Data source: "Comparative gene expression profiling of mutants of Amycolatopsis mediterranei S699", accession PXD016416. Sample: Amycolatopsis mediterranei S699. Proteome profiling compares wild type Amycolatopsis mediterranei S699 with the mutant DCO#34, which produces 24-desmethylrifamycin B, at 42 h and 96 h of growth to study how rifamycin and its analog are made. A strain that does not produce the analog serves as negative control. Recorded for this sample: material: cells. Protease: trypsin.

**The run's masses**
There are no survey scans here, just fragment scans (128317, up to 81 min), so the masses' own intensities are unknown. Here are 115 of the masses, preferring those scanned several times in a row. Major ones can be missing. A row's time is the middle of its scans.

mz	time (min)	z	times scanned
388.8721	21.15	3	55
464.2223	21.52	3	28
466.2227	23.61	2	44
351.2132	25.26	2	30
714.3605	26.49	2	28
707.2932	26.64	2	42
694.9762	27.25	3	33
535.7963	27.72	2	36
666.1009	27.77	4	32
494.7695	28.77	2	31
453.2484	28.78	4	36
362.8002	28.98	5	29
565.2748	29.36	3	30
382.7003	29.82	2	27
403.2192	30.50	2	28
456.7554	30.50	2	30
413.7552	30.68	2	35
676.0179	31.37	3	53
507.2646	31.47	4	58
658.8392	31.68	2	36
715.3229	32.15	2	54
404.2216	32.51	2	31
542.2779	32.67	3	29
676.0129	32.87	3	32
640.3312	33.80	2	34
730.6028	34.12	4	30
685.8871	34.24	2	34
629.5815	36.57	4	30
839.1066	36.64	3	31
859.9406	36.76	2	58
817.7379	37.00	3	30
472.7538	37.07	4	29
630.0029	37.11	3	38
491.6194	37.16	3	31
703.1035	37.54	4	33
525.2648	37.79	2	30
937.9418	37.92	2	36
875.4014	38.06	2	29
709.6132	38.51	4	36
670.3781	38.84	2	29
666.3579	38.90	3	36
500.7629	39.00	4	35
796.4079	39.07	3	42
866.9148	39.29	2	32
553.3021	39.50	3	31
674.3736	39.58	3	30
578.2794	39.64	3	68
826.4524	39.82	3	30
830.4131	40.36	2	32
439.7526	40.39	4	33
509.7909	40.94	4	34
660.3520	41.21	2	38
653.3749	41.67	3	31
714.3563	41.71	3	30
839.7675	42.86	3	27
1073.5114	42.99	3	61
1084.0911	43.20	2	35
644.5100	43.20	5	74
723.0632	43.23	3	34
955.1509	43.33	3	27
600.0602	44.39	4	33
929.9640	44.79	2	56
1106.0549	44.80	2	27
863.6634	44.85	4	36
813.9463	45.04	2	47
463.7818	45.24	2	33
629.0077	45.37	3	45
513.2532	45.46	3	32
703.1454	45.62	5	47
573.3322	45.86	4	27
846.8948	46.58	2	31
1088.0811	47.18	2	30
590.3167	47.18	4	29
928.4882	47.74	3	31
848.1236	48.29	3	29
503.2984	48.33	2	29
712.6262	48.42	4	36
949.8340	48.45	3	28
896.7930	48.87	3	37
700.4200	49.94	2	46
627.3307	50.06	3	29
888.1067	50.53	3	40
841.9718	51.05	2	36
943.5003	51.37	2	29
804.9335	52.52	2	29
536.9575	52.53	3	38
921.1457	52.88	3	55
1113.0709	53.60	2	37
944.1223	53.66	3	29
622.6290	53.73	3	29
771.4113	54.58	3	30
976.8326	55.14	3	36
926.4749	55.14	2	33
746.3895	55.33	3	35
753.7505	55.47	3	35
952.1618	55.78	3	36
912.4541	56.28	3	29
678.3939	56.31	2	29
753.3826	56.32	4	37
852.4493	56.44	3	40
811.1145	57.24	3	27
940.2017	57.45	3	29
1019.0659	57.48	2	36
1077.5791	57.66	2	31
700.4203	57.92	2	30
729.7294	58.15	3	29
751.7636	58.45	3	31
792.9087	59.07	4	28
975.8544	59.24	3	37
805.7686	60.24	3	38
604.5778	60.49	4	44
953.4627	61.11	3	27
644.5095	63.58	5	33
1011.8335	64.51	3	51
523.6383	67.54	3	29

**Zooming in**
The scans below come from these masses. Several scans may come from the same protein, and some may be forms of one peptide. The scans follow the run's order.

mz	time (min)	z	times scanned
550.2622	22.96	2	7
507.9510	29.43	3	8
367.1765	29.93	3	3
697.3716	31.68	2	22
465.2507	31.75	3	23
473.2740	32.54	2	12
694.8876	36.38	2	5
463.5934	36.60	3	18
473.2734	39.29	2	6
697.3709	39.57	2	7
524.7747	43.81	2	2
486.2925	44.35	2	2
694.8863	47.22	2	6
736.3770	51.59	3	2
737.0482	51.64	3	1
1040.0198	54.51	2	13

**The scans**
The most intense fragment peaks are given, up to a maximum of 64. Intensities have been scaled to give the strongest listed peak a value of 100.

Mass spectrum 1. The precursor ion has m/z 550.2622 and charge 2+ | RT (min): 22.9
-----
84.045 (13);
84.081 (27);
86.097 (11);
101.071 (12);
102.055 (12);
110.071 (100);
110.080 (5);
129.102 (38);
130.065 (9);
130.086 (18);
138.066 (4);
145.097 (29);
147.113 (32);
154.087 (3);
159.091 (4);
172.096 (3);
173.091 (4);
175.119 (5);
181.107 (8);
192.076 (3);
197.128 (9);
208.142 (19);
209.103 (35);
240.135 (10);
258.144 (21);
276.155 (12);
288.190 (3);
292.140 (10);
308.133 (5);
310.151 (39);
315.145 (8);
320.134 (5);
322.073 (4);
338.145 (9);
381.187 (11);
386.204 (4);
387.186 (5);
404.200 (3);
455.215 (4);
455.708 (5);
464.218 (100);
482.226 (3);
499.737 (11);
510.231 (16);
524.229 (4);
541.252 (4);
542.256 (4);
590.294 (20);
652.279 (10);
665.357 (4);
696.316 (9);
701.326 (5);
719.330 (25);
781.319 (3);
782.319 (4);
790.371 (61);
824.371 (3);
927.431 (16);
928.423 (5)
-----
Peaks accounted for: {"y1 +K": 147.11, "y2 +E": 276.16, "y4 +WQ": 590.29, "y5 +E": 719.33, "y6 +A": 790.37, "y7 +H": 927.43, "y7²⁺": 464.22, "y8²⁺ +A": 499.74, "b2 +TA": 173.09, "b3 +H": 310.15, "b4 +A": 381.19, "b5 +E": 510.23, "b6 +W": 696.32, "b7 +Q": 824.37, "y1-H2O": 129.10, "y1-NH3": 130.09, "y2-H2O": 258.14, "y3-H2O": 386.20, "y3-NH3": 387.19, "y5-H2O": 701.33, "y7-H2O²⁺": 455.22, "y7-NH3²⁺": 455.71, "b3-H2O": 292.14, "a2": 145.10, "prec-H2O²⁺": 541.25, "int AH-CO": 181.11, "int AH": 209.10, "int WQ": 315.15, "int HAE-H2O": 320.13, "int HAE": 338.15, "imm E-H2O": 84.05, "imm K-NH3": 84.08, "imm Q": 101.07, "imm E": 102.06, "imm H": 110.07, "imm W": 159.09}
Top candidate: TAHAEWQEK [99%]

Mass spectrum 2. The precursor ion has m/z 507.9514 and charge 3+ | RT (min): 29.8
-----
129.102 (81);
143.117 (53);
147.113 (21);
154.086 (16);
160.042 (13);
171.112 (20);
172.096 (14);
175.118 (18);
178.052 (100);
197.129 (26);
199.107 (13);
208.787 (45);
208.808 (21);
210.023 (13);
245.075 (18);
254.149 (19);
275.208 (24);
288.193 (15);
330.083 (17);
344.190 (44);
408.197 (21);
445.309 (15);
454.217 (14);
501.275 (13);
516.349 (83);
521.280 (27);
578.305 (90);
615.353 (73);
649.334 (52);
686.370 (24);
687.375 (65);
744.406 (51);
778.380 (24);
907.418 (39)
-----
Peaks accounted for: {"y1 +K": 147.11, "y2 +K": 275.21, "y4 +AV": 445.31, "y5 +A": 516.35, "y10²⁺": 501.28, "b5": 408.20, "b6 +L": 521.28, "b7 +G": 578.31, "b8 +A": 649.33, "b9 +E": 778.38, "b10 +E": 907.42, "b10²⁺": 454.22, "y1-H2O": 129.10}
Top candidate: AHGAALGAEEVAAVKK [99%]

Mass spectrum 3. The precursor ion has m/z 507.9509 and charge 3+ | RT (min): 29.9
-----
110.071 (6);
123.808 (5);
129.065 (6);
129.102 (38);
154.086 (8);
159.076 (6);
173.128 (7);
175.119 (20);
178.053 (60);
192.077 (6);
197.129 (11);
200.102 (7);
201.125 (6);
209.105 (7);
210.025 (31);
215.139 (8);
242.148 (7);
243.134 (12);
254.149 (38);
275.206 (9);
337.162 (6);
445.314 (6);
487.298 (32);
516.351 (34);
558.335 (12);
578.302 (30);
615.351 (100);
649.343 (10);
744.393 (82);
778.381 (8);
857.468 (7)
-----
The same precursor as scan 2 and at about the same time. The peaks in common include scan 2's b7, b8, b9, y2, y4 and y5.
Peaks accounted for: {"y2 +KK": 275.21, "y4 +AV": 445.31, "y5 +A": 516.35, "b2 +AH": 209.11, "b4 +GA": 337.16, "b7 +ALG": 578.30, "b8 +A": 649.34, "b9 +E": 778.38, "y1-H2O": 129.10, "imm H": 110.07}
Top candidate: AHGAALGAEEVAAVKK [99%]

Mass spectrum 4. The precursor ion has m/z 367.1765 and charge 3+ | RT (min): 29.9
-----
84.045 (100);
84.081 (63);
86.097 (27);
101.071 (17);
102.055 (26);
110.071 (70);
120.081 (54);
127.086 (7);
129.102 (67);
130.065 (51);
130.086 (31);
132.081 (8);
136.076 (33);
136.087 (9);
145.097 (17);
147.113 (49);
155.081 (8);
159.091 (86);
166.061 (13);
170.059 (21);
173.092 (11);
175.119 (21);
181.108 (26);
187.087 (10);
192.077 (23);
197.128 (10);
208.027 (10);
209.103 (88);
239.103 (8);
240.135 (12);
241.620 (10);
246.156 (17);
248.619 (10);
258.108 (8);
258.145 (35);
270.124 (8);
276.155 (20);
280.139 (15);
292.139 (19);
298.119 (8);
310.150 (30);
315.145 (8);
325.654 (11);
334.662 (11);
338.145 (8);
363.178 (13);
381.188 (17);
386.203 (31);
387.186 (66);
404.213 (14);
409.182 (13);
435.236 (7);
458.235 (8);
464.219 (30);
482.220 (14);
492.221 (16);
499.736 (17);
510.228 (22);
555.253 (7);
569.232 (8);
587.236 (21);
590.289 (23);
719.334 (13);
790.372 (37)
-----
Same neutral mass as scan 1, at another charge, but 7 min later. Shared peaks include that scan's b5, y1, y2, y4, y5, y6, y7²⁺ and y8²⁺.
Peaks accounted for: {"y1 +K": 147.11, "y2 +E": 276.16, "y3 +Q": 404.21, "y4 +W": 590.29, "y5 +E": 719.33, "y6 +A": 790.37, "y7²⁺ +H": 464.22, "y8²⁺ +A": 499.74, "b2 +TA": 173.09, "b3 +H": 310.15, "b4 +A": 381.19, "b5 +E": 510.23, "y1-H2O": 129.10, "y1-NH3": 130.09, "y2-H2O": 258.15, "y3-H2O": 386.20, "y3-NH3": 387.19, "b2-H2O": 155.08, "b3-H2O": 292.14, "b4-H2O": 363.18, "b5-H2O": 492.22, "a2": 145.10, "int AH-CO": 181.11, "int AH": 209.10, "int QE": 258.11, "int AHA": 280.14, "int WQ": 315.15, "int HAE": 338.15, "int AHAE": 409.18, "imm E-H2O": 84.05, "imm K-NH3": 84.08, "imm Q": 101.07, "imm E": 102.06, "imm H": 110.07, "imm W": 159.09}
Top candidate: TAHAEWQEK [99%]

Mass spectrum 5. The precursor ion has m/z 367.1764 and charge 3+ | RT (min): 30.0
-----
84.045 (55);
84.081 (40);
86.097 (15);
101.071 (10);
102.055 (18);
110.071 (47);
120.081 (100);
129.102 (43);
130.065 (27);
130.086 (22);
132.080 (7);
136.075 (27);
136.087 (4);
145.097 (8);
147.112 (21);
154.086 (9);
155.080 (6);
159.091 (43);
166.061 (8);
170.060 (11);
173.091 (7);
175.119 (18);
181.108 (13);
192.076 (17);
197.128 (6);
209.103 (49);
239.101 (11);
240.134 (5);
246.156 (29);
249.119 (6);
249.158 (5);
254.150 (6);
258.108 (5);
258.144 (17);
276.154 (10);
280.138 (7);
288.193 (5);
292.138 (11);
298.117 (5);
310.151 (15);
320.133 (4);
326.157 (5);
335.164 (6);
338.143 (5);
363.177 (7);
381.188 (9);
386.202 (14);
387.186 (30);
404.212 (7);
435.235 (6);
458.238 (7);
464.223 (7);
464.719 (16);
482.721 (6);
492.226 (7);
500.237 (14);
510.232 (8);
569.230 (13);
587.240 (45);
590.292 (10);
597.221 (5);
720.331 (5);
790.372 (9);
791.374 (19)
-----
Same precursor as scan 4 and at about the same time. Recurring here: scan 4's b4, b5, y1, y2, y3, y4, y6 and y7²⁺.
Peaks accounted for: {"y1 +K": 147.11, "y2 +E": 276.15, "y3 +Q": 404.21, "y4 +W": 590.29, "y6 +AE": 790.37, "y7²⁺ +H": 464.22, "b2 +TA": 173.09, "b3 +H": 310.15, "b4 +A": 381.19, "b5 +E": 510.23, "y1-H2O": 129.10, "y1-NH3": 130.09, "y2-H2O": 258.14, "y3-H2O": 386.20, "y3-NH3": 387.19, "b2-H2O": 155.08, "b3-H2O": 292.14, "b4-H2O": 363.18, "b5-H2O": 492.23, "a2": 145.10, "int AHA": 280.14, "int HAE-H2O": 320.13, "int HAE": 338.14, "imm E-H2O": 84.05, "imm K-NH3": 84.08, "imm Q": 101.07, "imm E": 102.06, "imm H": 110.07, "imm W": 159.09}
Top candidate: TAHAEWQEK [99%]

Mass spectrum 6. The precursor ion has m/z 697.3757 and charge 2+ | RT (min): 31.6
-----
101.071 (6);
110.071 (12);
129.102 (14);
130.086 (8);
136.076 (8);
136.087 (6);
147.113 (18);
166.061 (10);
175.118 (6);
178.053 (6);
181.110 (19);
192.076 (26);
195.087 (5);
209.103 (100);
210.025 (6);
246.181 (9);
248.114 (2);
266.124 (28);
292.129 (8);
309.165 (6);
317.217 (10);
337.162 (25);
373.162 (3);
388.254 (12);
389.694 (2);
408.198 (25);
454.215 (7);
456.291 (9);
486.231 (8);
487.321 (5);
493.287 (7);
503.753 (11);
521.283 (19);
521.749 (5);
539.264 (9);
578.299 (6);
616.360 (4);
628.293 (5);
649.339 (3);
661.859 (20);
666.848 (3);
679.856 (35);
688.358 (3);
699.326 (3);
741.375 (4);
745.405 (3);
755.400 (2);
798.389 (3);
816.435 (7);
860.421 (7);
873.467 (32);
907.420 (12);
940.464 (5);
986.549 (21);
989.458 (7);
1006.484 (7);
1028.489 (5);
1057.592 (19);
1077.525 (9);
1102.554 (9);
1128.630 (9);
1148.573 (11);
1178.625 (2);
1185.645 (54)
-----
Relative to scan 3, this peptide measures about 128.09 Da lighter. The peaks in common include that scan's b2, b4, b7 and b8. Moved by the same mass: that scan's y2 to 147.11 (y1 here), y4 to 317.22 (y3 here), y5 to 388.25 (y4 here).
Peaks accounted for: {"y1 +K": 147.11, "y2 +V": 246.18, "y3 +A": 317.22, "y4 +A": 388.25, "y5 +V": 487.32, "y6 +E": 616.36, "y7 +E": 745.41, "y8 +A": 816.44, "y9 +G": 873.47, "y10 +L": 986.55, "y11 +A": 1057.59, "y12 +A": 1128.63, "y13 +G": 1185.65, "y14²⁺ +H": 661.86, "b2 +AH": 209.10, "b3 +G": 266.12, "b4 +A": 337.16, "b5 +A": 408.20, "b6 +L": 521.28, "b7 +G": 578.30, "b8 +A": 649.34, "b9²⁺ +E": 389.69, "b10 +E": 907.42, "b10²⁺": 454.22, "b11 +V": 1006.48, "b11²⁺": 503.75, "b12 +A": 1077.53, "b12²⁺": 539.26, "b13 +A": 1148.57, "y1-H2O": 129.10, "y1-NH3": 130.09, "b3-H2O": 248.11, "a2": 181.11, "a4": 309.17, "a6": 493.29, "prec-H2O²⁺": 688.36, "int HG": 195.09, "imm H": 110.07}
Top candidate: AHGAALGAEEVAAVK [99%]

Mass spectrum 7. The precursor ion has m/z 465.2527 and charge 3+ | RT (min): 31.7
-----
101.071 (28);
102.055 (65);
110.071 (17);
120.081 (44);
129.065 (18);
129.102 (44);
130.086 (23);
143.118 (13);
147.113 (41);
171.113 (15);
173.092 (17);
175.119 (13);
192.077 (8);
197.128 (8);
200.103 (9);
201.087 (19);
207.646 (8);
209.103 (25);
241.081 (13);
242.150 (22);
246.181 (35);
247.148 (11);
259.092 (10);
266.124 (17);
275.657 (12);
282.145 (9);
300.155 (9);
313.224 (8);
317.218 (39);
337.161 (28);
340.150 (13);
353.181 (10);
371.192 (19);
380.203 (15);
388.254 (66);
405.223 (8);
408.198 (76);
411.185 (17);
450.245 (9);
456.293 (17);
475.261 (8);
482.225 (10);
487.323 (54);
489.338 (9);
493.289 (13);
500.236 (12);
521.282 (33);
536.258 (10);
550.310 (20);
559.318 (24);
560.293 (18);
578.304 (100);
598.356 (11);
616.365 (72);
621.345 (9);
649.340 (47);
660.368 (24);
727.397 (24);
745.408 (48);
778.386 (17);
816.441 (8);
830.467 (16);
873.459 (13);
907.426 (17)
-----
Same neutral mass as scan 6, at another charge and at about the same time. Shared peaks include scan 6's y2, y3, y4, y5, y6, y7, y8 and y9.
Peaks accounted for: {"y1 +K": 147.11, "y2 +V": 246.18, "y3 +A": 317.22, "y4 +A": 388.25, "y5 +V": 487.32, "y6 +E": 616.37, "y7 +E": 745.41, "y8 +A": 816.44, "y9 +G": 873.46, "b2 +AH": 209.10, "b3 +G": 266.12, "b4 +A": 337.16, "b5 +A": 408.20, "b6 +L": 521.28, "b7 +G": 578.30, "b8 +A": 649.34, "b9 +E": 778.39, "b10 +E": 907.43, "y1-H2O": 129.10, "y1-NH3": 130.09, "y6-H2O": 598.36, "y7-H2O": 727.40, "b7-H2O": 560.29, "a5": 380.20, "a6": 493.29, "a7": 550.31, "a8": 621.35, "int GA-CO": 101.07, "int GA": 129.07, "int LG-CO": 143.12, "int LG": 171.11, "int AE-CO": 173.09, "int GAA": 200.10, "int AE": 201.09, "int EE-H2O": 241.08, "int ALG": 242.15, "int EE": 259.09, "int EVA-H2O": 282.15, "int EVA": 300.16, "int LGAE": 371.19, "imm E": 102.06, "imm H": 110.07}
Top candidate: AHGAALGAEEVAAVK [99%]

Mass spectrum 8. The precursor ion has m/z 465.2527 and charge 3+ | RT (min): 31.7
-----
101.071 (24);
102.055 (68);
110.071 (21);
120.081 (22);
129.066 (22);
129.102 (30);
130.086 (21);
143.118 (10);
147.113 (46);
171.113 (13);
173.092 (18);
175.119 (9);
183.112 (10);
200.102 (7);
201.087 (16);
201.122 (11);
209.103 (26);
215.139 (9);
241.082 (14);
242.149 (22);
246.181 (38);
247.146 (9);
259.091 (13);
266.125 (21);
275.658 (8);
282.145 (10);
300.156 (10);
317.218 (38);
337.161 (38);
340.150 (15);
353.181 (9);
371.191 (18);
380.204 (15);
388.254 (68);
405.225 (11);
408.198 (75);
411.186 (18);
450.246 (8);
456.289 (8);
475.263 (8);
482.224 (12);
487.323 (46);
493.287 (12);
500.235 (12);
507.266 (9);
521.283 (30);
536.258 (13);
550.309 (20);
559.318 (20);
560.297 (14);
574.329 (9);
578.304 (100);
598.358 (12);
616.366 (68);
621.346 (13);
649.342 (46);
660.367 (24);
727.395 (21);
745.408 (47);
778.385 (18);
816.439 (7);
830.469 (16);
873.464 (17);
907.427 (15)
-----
The same precursor as scan 7 and at about the same time. The peaks in common include that scan's y2, y3, y4, y5, y6, y7, y8 and y9.
Peaks accounted for: {"y1 +K": 147.11, "y2 +V": 246.18, "y3 +A": 317.22, "y4 +A": 388.25, "y5 +V": 487.32, "y6 +E": 616.37, "y7 +E": 745.41, "y8 +A": 816.44, "y9 +G": 873.46, "b2 +AH": 209.10, "b3 +G": 266.13, "b4 +A": 337.16, "b5 +A": 408.20, "b6 +L": 521.28, "b7 +G": 578.30, "b8 +A": 649.34, "b9 +E": 778.39, "b10 +E": 907.43, "y1-H2O": 129.10, "y1-NH3": 130.09, "y6-H2O": 598.36, "y7-H2O": 727.40, "b7-H2O": 560.30, "a5": 380.20, "a6": 493.29, "a7": 550.31, "a8": 621.35, "int GA-CO": 101.07, "int GA": 129.07, "int LG-CO": 143.12, "int LG": 171.11, "int AE-CO": 173.09, "int GAA": 200.10, "int AE": 201.09, "int EE-H2O": 241.08, "int ALG": 242.15, "int EE": 259.09, "int EVA-H2O": 282.15, "int EVA": 300.16, "int LGAE": 371.19, "imm E": 102.06, "imm H": 110.07}
Top candidate: AHGAALGAEEVAAVK [99%]

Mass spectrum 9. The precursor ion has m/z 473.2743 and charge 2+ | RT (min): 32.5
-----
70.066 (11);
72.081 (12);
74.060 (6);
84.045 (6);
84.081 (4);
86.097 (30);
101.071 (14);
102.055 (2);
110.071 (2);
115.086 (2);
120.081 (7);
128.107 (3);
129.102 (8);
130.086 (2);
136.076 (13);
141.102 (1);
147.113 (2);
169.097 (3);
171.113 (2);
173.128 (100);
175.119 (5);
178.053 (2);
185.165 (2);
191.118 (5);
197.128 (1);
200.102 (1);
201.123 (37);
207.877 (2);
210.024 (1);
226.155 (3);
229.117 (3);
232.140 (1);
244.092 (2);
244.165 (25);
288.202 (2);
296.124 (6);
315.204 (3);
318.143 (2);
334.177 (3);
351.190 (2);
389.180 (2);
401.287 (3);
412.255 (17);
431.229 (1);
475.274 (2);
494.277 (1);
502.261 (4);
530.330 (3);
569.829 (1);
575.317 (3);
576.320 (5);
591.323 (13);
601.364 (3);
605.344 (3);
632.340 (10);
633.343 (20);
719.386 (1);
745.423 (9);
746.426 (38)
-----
Peaks accounted for: {"y1 +K": 147.11, "y2 +P": 244.17, "y3 +A": 315.20, "y4 +P": 412.26, "y5 +Y": 575.32, "y6 +G": 632.34, "y7 +I": 745.42, "b2 +TV": 201.12, "y1-H2O": 129.10, "y1-NH3": 130.09, "y2-H2O": 226.16, "a1": 74.06, "a2": 173.13, "int PA-CO": 141.10, "int PA": 169.10, "int IG": 171.11, "int GYP": 318.14, "int IGY": 334.18, "int GYPA": 389.18, "int IGYP": 431.23, "imm P": 70.07, "imm V": 72.08, "imm K-NH3": 84.08, "imm L/I": 86.10, "imm Y": 136.08}
Top candidate: TVIGYPAPK [99%]

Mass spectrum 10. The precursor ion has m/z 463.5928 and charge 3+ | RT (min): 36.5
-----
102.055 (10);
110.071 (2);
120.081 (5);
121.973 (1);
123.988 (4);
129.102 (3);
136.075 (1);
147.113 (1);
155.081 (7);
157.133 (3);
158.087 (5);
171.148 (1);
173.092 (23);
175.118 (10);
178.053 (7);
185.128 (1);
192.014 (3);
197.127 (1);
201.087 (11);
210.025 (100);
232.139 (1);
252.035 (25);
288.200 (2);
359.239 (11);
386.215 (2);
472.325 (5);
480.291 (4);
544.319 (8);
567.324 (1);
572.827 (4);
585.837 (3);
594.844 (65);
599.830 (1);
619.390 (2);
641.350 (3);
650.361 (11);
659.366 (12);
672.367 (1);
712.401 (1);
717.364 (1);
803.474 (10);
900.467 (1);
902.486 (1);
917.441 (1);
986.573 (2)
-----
Peaks accounted for: {"y1 +R": 175.12, "y2 +L": 288.20, "y3 +A": 359.24, "y4 +I": 472.33, "y5 +F": 619.39, "y7 +PS": 803.47, "y8²⁺ +R": 480.29, "y9²⁺ +Q": 544.32, "y10²⁺ +T": 594.84, "y11²⁺ +E": 659.37, "b2 +AE": 201.09, "b8": 917.44, "y10-H2O²⁺": 585.84, "y11-H2O²⁺": 650.36, "a2": 173.09, "int IA-CO": 157.13, "int IA": 185.13, "int TQR": 386.22, "imm E": 102.06, "imm F": 120.08}
Top candidate: AETQRPSFIALR [99%]

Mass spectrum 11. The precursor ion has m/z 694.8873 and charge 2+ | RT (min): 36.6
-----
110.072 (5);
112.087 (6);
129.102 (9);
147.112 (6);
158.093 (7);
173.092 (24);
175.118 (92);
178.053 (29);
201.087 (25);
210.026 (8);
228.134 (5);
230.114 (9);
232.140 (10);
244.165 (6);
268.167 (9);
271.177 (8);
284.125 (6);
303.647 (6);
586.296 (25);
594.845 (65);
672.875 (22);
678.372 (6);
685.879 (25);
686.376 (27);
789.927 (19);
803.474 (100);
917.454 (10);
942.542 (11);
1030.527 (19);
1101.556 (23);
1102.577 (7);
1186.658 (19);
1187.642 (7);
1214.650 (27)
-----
Same neutral mass as scan 10, at another charge and at about the same time. Shared peaks include that scan's b2, b8, y1, y7 and y10²⁺.
Peaks accounted for: {"y1 +R": 175.12, "y7": 803.47, "y10²⁺ +TQR": 594.85, "b2 +AE": 201.09, "b5 +TQR": 586.30, "b8 +PSF": 917.45, "b9 +I": 1030.53, "b10 +A": 1101.56, "b11 +L": 1214.65, "y1-NH3": 158.09, "y2-NH3": 271.18, "y8-NH3": 942.54, "b3-H2O": 284.13, "a2": 173.09, "a11": 1186.66, "prec-H2O²⁺": 685.88, "prec-NH3²⁺": 686.38, "int TQ": 230.11, "imm R-NH3": 112.09}
Top candidate: AETQRPSFIALR [99%]

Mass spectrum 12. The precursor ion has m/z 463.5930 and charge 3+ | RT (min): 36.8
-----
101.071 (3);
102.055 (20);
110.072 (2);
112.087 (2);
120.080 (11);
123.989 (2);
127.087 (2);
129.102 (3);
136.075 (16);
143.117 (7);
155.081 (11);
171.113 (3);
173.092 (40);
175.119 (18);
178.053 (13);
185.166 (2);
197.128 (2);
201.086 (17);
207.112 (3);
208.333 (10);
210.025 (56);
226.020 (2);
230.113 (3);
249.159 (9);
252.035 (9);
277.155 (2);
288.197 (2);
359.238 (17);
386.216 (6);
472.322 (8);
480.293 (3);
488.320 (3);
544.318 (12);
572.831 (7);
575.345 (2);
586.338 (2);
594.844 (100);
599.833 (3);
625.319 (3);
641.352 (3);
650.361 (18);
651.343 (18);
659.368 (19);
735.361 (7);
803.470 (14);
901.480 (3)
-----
Same precursor as scan 10 and at about the same time. Shared peaks include scan 10's y1, y3, y4, y7, y8²⁺, y9²⁺, y10²⁺ and y11²⁺.
Peaks accounted for: {"y1 +R": 175.12, "y3 +AL": 359.24, "y4 +I": 472.32, "y7 +PSF": 803.47, "y8²⁺ +R": 480.29, "y9²⁺ +Q": 544.32, "y10²⁺ +T": 594.84, "y11²⁺ +E": 659.37, "b2 +AE": 201.09, "y10-NH3²⁺": 586.34, "y11-H2O²⁺": 650.36, "a2": 173.09, "int TQ": 230.11, "int TQR": 386.22, "imm Q": 101.07, "imm E": 102.06, "imm R-NH3": 112.09, "imm F": 120.08}
Top candidate: AETQRPSFIALR [99%]

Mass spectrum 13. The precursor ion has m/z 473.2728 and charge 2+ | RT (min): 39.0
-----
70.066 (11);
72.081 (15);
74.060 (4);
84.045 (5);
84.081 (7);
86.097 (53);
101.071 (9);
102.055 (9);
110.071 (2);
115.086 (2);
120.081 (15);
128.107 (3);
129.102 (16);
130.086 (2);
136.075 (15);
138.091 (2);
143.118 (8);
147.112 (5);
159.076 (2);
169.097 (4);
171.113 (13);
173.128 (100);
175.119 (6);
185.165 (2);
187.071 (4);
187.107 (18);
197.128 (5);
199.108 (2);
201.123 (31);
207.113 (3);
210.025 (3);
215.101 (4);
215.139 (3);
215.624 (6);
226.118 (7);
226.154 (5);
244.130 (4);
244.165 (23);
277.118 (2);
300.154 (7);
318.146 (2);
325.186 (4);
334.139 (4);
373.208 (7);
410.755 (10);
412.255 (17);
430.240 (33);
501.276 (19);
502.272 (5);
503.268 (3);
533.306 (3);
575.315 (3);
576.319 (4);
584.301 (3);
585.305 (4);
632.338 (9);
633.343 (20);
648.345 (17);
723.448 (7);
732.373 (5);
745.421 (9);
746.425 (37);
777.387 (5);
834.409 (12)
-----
Same precursor as scan 9, but 6 min later. Recurring here: that scan's b2, y1, y2, y4, y5, y6 and y7.
Peaks accounted for: {"y1 +K": 147.11, "y2 +P": 244.17, "y4 +PA": 412.26, "y5 +Y": 575.32, "y6 +G": 632.34, "y7 +I": 745.42, "b2 +TV": 201.12, "y1-H2O": 129.10, "y1-NH3": 130.09, "y2-H2O": 226.15, "a1": 74.06, "a2": 173.13, "int IG-CO": 143.12, "int PA": 169.10, "int IG": 171.11, "int GYP": 318.15, "imm P": 70.07, "imm V": 72.08, "imm K-NH3": 84.08, "imm L/I": 86.10, "imm Y": 136.08}
Top candidate: TVIGYPAPK [99%]

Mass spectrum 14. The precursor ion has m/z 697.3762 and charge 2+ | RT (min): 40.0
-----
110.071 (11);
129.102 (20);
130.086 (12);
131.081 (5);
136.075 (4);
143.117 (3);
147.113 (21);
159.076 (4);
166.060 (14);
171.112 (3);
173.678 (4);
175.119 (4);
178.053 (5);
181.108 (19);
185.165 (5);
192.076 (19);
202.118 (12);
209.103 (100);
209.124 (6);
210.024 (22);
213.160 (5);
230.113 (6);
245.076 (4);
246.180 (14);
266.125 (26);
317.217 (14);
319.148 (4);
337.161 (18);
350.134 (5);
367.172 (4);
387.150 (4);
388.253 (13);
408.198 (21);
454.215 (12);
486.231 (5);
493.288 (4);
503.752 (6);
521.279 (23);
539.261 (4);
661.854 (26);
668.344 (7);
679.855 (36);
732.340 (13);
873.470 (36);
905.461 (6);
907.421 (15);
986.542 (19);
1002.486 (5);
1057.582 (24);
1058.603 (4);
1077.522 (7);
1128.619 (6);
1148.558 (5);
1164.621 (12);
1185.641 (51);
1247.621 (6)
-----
The same precursor as scan 6, but 8 min later. Shared peaks include that scan's y3, y4, y9, y10, y11, y12, y13 and y14²⁺.
Peaks accounted for: {"y1 +K": 147.11, "y2 +V": 246.18, "y3 +A": 317.22, "y4 +A": 388.25, "y9": 873.47, "y10 +L": 986.54, "y11 +A": 1057.58, "y12 +A": 1128.62, "y13 +G": 1185.64, "y14²⁺ +H": 661.85, "b2 +AH": 209.10, "b3 +G": 266.13, "b4 +A": 337.16, "b5 +A": 408.20, "b6 +L": 521.28, "b10": 907.42, "b10²⁺": 454.22, "b11²⁺ +V": 503.75, "b12 +A": 1077.52, "b12²⁺": 539.26, "b13 +A": 1148.56, "b14 +V": 1247.62, "y1-H2O": 129.10, "y1-NH3": 130.09, "b4-H2O": 319.15, "a2": 181.11, "a6": 493.29, "int LG-CO": 143.12, "int LG": 171.11, "int GAEE": 387.15, "imm H": 110.07}
Top candidate: AHGAALGAEEVAAVK [99%]

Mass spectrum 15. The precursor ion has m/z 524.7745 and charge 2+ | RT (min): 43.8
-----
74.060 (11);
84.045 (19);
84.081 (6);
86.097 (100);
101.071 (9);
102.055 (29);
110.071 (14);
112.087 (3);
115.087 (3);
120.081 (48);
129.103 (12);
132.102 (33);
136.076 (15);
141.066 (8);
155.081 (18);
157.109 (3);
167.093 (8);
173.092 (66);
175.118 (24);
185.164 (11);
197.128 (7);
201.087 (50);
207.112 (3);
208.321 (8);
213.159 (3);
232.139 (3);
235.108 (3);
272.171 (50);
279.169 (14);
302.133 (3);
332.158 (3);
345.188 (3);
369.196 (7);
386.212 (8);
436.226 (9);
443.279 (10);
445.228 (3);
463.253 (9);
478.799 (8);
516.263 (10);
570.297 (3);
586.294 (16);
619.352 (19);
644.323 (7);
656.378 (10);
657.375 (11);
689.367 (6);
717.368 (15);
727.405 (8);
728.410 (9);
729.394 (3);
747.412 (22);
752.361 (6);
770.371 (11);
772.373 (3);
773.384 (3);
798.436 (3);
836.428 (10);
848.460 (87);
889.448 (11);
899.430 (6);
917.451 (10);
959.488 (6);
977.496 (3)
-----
Against scan 10, this peptide measures about 340.22 Da lighter. Recurring here: that scan's b2 and b8. Shifted by that mass: that scan's y4 to 132.10 (y1 here), y5 to 279.17 (y2 here), y7 to 463.25 (y4 here).
Peaks accounted for: {"y1 +I": 132.10, "y2 +F": 279.17, "y4 +PS": 463.25, "y5 +R": 619.35, "y6 +Q": 747.41, "y7 +T": 848.46, "y8 +E": 977.50, "b2 +AE": 201.09, "b3 +T": 302.13, "b5 +QR": 586.29, "b7 +PS": 770.37, "b8 +F": 917.45, "y6-H2O": 729.39, "y8-H2O": 959.49, "b7-H2O": 752.36, "b8-H2O": 899.43, "a2": 173.09, "a8": 889.45, "prec-NH3²⁺": 516.26, "int SF-CO": 207.11, "int SF": 235.11, "int PSF": 332.16, "int TQR": 386.21, "imm T": 74.06, "imm E-H2O": 84.05, "imm L/I": 86.10, "imm Q": 101.07, "imm E": 102.06, "imm R-NH3": 112.09, "imm F": 120.08}
Top candidate: AETQRPSFI [99%]

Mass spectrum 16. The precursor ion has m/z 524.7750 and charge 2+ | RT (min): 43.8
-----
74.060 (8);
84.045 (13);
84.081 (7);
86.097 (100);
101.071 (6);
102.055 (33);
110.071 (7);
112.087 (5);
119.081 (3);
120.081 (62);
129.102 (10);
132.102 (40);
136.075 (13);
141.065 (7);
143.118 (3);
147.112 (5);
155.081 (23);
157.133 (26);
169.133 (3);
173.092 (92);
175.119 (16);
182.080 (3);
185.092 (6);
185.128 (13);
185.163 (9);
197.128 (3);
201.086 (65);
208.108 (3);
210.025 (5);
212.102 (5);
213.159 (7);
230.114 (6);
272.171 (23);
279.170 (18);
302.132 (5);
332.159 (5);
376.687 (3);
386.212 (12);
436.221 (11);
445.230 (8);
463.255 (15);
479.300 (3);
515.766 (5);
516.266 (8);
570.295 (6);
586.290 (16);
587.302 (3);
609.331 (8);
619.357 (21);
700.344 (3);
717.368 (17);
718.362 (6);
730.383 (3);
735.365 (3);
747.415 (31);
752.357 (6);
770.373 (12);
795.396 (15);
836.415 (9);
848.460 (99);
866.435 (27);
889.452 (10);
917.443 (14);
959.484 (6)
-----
Same precursor as scan 15 and at about the same time. Recurring here: that scan's b7, b8, y1, y2, y4, y5, y6 and y7.
Peaks accounted for: {"y1 +I": 132.10, "y2 +F": 279.17, "y4 +PS": 463.26, "y5 +R": 619.36, "y6 +Q": 747.42, "y7 +T": 848.46, "b2 +AE": 201.09, "b3 +T": 302.13, "b5 +QR": 586.29, "b7 +PS": 770.37, "b8 +F": 917.44, "y6-NH3": 730.38, "y8-H2O": 959.48, "b7-H2O": 752.36, "b7-H2O²⁺": 376.69, "a2": 173.09, "a8": 889.45, "prec-H2O²⁺": 515.77, "prec-NH3²⁺": 516.27, "int PS": 185.09, "int TQ-H2O": 212.10, "int TQ": 230.11, "int PSF": 332.16, "int TQR": 386.21, "imm T": 74.06, "imm E-H2O": 84.05, "imm L/I": 86.10, "imm Q": 101.07, "imm E": 102.06, "imm R-NH3": 112.09, "imm F": 120.08}
Top candidate: AETQRPSFI [99%]

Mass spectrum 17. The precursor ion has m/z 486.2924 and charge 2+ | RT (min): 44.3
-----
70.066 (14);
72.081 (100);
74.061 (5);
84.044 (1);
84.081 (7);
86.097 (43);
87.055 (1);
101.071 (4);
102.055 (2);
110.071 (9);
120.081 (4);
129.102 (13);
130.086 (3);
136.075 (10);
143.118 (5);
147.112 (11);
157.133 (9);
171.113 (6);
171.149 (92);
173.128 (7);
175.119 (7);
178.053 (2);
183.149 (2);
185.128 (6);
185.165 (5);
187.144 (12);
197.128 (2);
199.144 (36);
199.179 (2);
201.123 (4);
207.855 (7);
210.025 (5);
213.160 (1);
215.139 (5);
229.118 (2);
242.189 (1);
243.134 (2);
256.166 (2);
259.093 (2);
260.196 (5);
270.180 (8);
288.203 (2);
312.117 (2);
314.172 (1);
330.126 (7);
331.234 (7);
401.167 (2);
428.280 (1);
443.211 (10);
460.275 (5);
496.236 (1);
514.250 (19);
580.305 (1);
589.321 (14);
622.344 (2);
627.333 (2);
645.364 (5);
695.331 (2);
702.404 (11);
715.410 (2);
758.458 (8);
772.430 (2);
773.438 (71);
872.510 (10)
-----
Peaks accounted for: {"y1 +K": 147.11, "y2 +I": 260.20, "y3 +A": 331.23, "y4 +E": 460.28, "y5 +E": 589.32, "y6 +I": 702.40, "y7 +A": 773.44, "y8 +V": 872.51, "b2 +VV": 199.14, "b3 +A": 270.18, "y1-H2O": 129.10, "y1-NH3": 130.09, "a2": 171.15, "a3": 242.19, "int VA-CO": 143.12, "int AI-CO": 157.13, "int VA": 171.11, "int AI": 185.13, "int IE-CO": 215.14, "int IE": 243.13, "int EE": 259.09, "int EEA-H2O": 312.12, "int AIE": 314.17, "int EEA": 330.13, "int AIEE": 443.21, "imm V": 72.08, "imm E-H2O": 84.04, "imm K-NH3": 84.08, "imm L/I": 86.10, "imm E": 102.06}
Top candidate: VVAIEEAIK [99%]

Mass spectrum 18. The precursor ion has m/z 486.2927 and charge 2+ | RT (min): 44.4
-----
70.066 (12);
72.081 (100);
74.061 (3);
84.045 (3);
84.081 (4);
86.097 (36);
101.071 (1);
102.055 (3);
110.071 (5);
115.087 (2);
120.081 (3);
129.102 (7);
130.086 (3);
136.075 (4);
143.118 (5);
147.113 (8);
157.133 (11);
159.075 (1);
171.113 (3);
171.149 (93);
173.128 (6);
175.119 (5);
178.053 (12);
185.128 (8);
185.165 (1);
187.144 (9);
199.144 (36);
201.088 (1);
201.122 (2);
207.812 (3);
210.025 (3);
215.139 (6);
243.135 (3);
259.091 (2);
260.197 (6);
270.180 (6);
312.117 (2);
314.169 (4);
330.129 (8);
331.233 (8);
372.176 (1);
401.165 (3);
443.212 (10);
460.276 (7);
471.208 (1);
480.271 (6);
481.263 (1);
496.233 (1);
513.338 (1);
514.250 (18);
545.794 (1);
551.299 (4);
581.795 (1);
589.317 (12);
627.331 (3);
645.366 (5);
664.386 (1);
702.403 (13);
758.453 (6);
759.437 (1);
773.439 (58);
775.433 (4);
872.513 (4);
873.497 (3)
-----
Same precursor as scan 17 and at about the same time. Recurring here: scan 17's y1, y2, y3, y4, y5, y6, y7 and y8.
Peaks accounted for: {"y1 +K": 147.11, "y2 +I": 260.20, "y3 +A": 331.23, "y4 +E": 460.28, "y5 +E": 589.32, "y6 +I": 702.40, "y7 +A": 773.44, "y8 +V": 872.51, "b2 +VV": 199.14, "b3 +A": 270.18, "y1-H2O": 129.10, "y1-NH3": 130.09, "a2": 171.15, "int VA-CO": 143.12, "int AI-CO": 157.13, "int VA": 171.11, "int AI": 185.13, "int EA": 201.09, "int IE-CO": 215.14, "int IE": 243.14, "int EE": 259.09, "int EEA-H2O": 312.12, "int AIE": 314.17, "int EEA": 330.13, "int IEE": 372.18, "int AIEE": 443.21, "imm V": 72.08, "imm E-H2O": 84.05, "imm K-NH3": 84.08, "imm L/I": 86.10, "imm E": 102.06}
Top candidate: VVAIEEAIK [99%]

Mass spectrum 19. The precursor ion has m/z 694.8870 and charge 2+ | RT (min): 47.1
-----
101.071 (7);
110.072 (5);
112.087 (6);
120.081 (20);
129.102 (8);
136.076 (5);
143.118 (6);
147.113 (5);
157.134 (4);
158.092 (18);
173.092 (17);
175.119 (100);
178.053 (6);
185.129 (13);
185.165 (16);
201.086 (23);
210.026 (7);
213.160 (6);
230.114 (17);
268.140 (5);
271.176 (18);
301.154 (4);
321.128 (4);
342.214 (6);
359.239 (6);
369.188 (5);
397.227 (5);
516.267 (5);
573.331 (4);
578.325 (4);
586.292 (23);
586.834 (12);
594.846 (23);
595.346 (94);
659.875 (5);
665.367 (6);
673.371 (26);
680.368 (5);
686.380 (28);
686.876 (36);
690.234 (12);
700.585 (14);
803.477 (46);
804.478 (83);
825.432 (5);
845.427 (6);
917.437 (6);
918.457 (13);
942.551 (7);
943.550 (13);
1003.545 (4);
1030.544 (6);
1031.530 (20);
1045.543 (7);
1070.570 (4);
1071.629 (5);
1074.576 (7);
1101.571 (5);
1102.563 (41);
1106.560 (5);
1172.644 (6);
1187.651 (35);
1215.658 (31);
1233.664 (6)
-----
Same precursor as scan 11, but 11 min later. Recurring here: that scan's b2, b5, b8, b10, y1, y7 and y10²⁺.
Peaks accounted for: {"y1 +R": 175.12, "y3 +AL": 359.24, "y7": 803.48, "y10²⁺ +TQR": 594.85, "b2 +AE": 201.09, "b5 +TQR": 586.29, "b8 +PSF": 917.44, "b10 +IA": 1101.57, "y1-NH3": 158.09, "y2-NH3": 271.18, "y3-NH3": 342.21, "y8-NH3": 942.55, "a2": 173.09, "prec-NH3²⁺": 686.38, "imm Q": 101.07, "imm R-NH3": 112.09, "imm F": 120.08, "prec-NH3²⁺ M+1": 686.88}
Top candidate: AETQRPSFIALR [99%]

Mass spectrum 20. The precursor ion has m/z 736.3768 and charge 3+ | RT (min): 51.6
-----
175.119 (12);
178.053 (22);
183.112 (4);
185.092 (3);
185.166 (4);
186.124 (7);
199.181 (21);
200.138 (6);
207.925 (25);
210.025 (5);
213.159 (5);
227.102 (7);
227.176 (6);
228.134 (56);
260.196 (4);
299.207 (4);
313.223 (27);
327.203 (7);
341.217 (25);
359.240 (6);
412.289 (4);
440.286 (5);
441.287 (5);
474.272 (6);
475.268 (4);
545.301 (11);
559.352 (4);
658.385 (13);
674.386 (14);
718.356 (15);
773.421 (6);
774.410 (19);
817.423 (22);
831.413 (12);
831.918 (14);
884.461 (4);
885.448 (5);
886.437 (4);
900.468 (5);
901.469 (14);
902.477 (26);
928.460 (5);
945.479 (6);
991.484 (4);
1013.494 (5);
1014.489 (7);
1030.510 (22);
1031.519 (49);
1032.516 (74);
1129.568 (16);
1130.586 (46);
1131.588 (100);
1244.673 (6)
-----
Peaks accounted for: {"y2 +LK": 260.20, "y6": 718.36, "y7 +V": 817.42, "y8 +Q": 945.48, "b4": 412.29, "b5 +F": 559.35, "b6 +D": 674.39, "b8 +PE": 900.47, "y8-NH3": 928.46}
Top candidate: KILGFDPEQSFQVEDDVLK [90%]
Probably mixed in: GGLIVEQDLADALR (2+, m/z 735.40): y1 175.12, b3 228.13, b4 341.22, y3 359.24, b5 440.29, y5 545.30, y6 658.39, y8 901.47, y9 1030.51, y10 1129.57

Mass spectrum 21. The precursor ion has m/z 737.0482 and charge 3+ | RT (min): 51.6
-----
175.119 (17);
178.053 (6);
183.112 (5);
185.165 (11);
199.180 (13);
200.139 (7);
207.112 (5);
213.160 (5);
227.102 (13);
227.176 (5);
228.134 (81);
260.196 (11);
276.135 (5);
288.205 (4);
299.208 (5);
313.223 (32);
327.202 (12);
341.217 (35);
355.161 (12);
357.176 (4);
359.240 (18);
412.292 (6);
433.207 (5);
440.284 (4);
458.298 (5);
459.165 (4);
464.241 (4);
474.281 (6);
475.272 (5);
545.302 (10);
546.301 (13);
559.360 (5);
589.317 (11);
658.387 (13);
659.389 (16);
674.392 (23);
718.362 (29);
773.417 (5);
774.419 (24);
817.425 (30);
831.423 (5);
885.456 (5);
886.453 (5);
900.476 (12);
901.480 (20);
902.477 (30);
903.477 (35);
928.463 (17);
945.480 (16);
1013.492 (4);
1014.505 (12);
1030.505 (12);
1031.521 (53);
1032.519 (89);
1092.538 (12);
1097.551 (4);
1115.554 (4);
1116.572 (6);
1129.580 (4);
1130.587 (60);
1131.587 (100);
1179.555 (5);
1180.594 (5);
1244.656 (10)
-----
Peaks accounted for: {"y2 +LK": 260.20, "y5 +DDV": 589.32, "y6 +E": 718.36, "y7 +V": 817.43, "y8 +Q": 945.48, "y9 +F": 1092.54, "b4": 412.29, "b5 +F": 559.36, "b6 +D": 674.39, "b8 +PE": 900.48, "b10 +QS": 1115.55, "y8-NH3": 928.46, "y8-H2O²⁺": 464.24, "y18-NH3²⁺": 1031.52, "b10-H2O": 1097.55, "b11-H2O": 1244.66, "int PEQ": 355.16, "int QVE": 357.18, "int LGFD": 433.21, "b8 M+1": 901.48, "b8 M+2": 902.48}
Top candidate: KILGFDPEQSFQVEDDVLK with an M+2 precursor [99%]

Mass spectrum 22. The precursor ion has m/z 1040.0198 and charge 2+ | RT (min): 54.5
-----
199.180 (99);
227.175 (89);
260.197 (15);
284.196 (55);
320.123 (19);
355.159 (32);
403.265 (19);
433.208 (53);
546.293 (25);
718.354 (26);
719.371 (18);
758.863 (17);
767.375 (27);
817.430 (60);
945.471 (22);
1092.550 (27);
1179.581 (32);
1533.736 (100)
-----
Relative to scan 20, the neutral mass is about 128.08 Da lighter. Shared peaks include scan 20's y2, y6 and y7. Moved by the same mass: scan 20's b6 to 546.29 (b5 here).
Peaks accounted for: {"y2 +LK": 260.20, "y6": 718.35, "y7 +V": 817.43, "y9 +FQ": 1092.55, "y10 +S": 1179.58, "y13 +PEQ": 1533.74, "y13²⁺": 767.38, "b2 +IL": 227.18, "b3 +G": 284.20, "b5 +FD": 546.29, "y13-NH3²⁺": 758.86, "a2": 199.18, "int GFD": 320.12, "int PEQ": 355.16, "int LGFD": 433.21}
Top candidate: ILGFDPEQSFQVEDDVLK [99%]

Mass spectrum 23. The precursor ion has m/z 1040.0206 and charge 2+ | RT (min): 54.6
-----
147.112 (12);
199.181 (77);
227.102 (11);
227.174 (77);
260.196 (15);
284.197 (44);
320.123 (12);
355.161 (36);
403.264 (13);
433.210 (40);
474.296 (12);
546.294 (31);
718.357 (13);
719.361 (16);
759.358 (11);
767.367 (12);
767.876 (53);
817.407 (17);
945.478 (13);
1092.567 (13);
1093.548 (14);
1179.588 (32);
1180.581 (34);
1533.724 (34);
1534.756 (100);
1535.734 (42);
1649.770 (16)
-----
The same precursor as scan 22 and at about the same time. The peaks in common include scan 22's b3, b5, y2, y6, y9, y10, y13 and y13²⁺.
Peaks accounted for: {"y1 +K": 147.11, "y2 +L": 260.20, "y4 +DV": 474.30, "y6 +ED": 718.36, "y8 +QV": 945.48, "y9 +F": 1092.57, "y10 +S": 1179.59, "y13 +PEQ": 1533.72, "y13²⁺": 767.37, "b2 +IL": 227.17, "b3 +G": 284.20, "b5 +FD": 546.29, "a2": 199.18, "int PE": 227.10, "int GFD": 320.12, "int PEQ": 355.16, "int LGFD": 433.21}
Top candidate: ILGFDPEQSFQVEDDVLK [99%]

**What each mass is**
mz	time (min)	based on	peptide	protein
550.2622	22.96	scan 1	TAHAEWQEK	Transketolase (A0A9R0NVE1)
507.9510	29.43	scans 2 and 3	AHGAALGAEEVAAVKK	Transketolase (A0A9R0NVE1)
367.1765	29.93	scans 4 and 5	TAHAEWQEK	Transketolase (A0A9R0NVE1)
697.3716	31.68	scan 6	AHGAALGAEEVAAVK	Transketolase (A0A9R0NVE1)
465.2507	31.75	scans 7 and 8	AHGAALGAEEVAAVK	Transketolase (A0A9R0NVE1)
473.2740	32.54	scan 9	TVIGYPAPK	Transketolase (A0A9R0NVE1)
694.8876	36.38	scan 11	AETQRPSFIALR	Transketolase (A0A9R0NVE1)
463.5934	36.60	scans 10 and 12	AETQRPSFIALR	Transketolase (A0A9R0NVE1)
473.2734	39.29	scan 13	TVIGYPAPK	Transketolase (A0A9R0NVE1)
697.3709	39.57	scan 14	AHGAALGAEEVAAVK	Transketolase (A0A9R0NVE1)
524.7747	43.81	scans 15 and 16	AETQRPSFI	Transketolase (A0A9R0NVE1)
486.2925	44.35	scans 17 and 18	VVAIEEAIK	Transketolase (A0A9R0NVE1)
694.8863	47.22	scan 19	AETQRPSFIALR	Transketolase (A0A9R0NVE1)
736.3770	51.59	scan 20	KILGFDPEQSFQVEDDVLK	Transketolase (A0A9R0NVE1)
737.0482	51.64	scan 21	KILGFDPEQSFQVEDDVLK with an M+2 precursor	Transketolase (A0A9R0NVE1)
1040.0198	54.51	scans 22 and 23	ILGFDPEQSFQVEDDVLK	Transketolase (A0A9R0NVE1)

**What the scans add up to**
- Scans 1, 2, 3, 4, 5, 6, 7, 8, 9, 10, 11, 12, 13, 14, 15, 16, 17, 18, 19, 20, 21, 22 and 23: 9 peptides of Transketolase (RAM_14275, A0A9R0NVE1). These scans cover residues 246-254, 258-278, 285-318 and 329-337 of its 700 residues.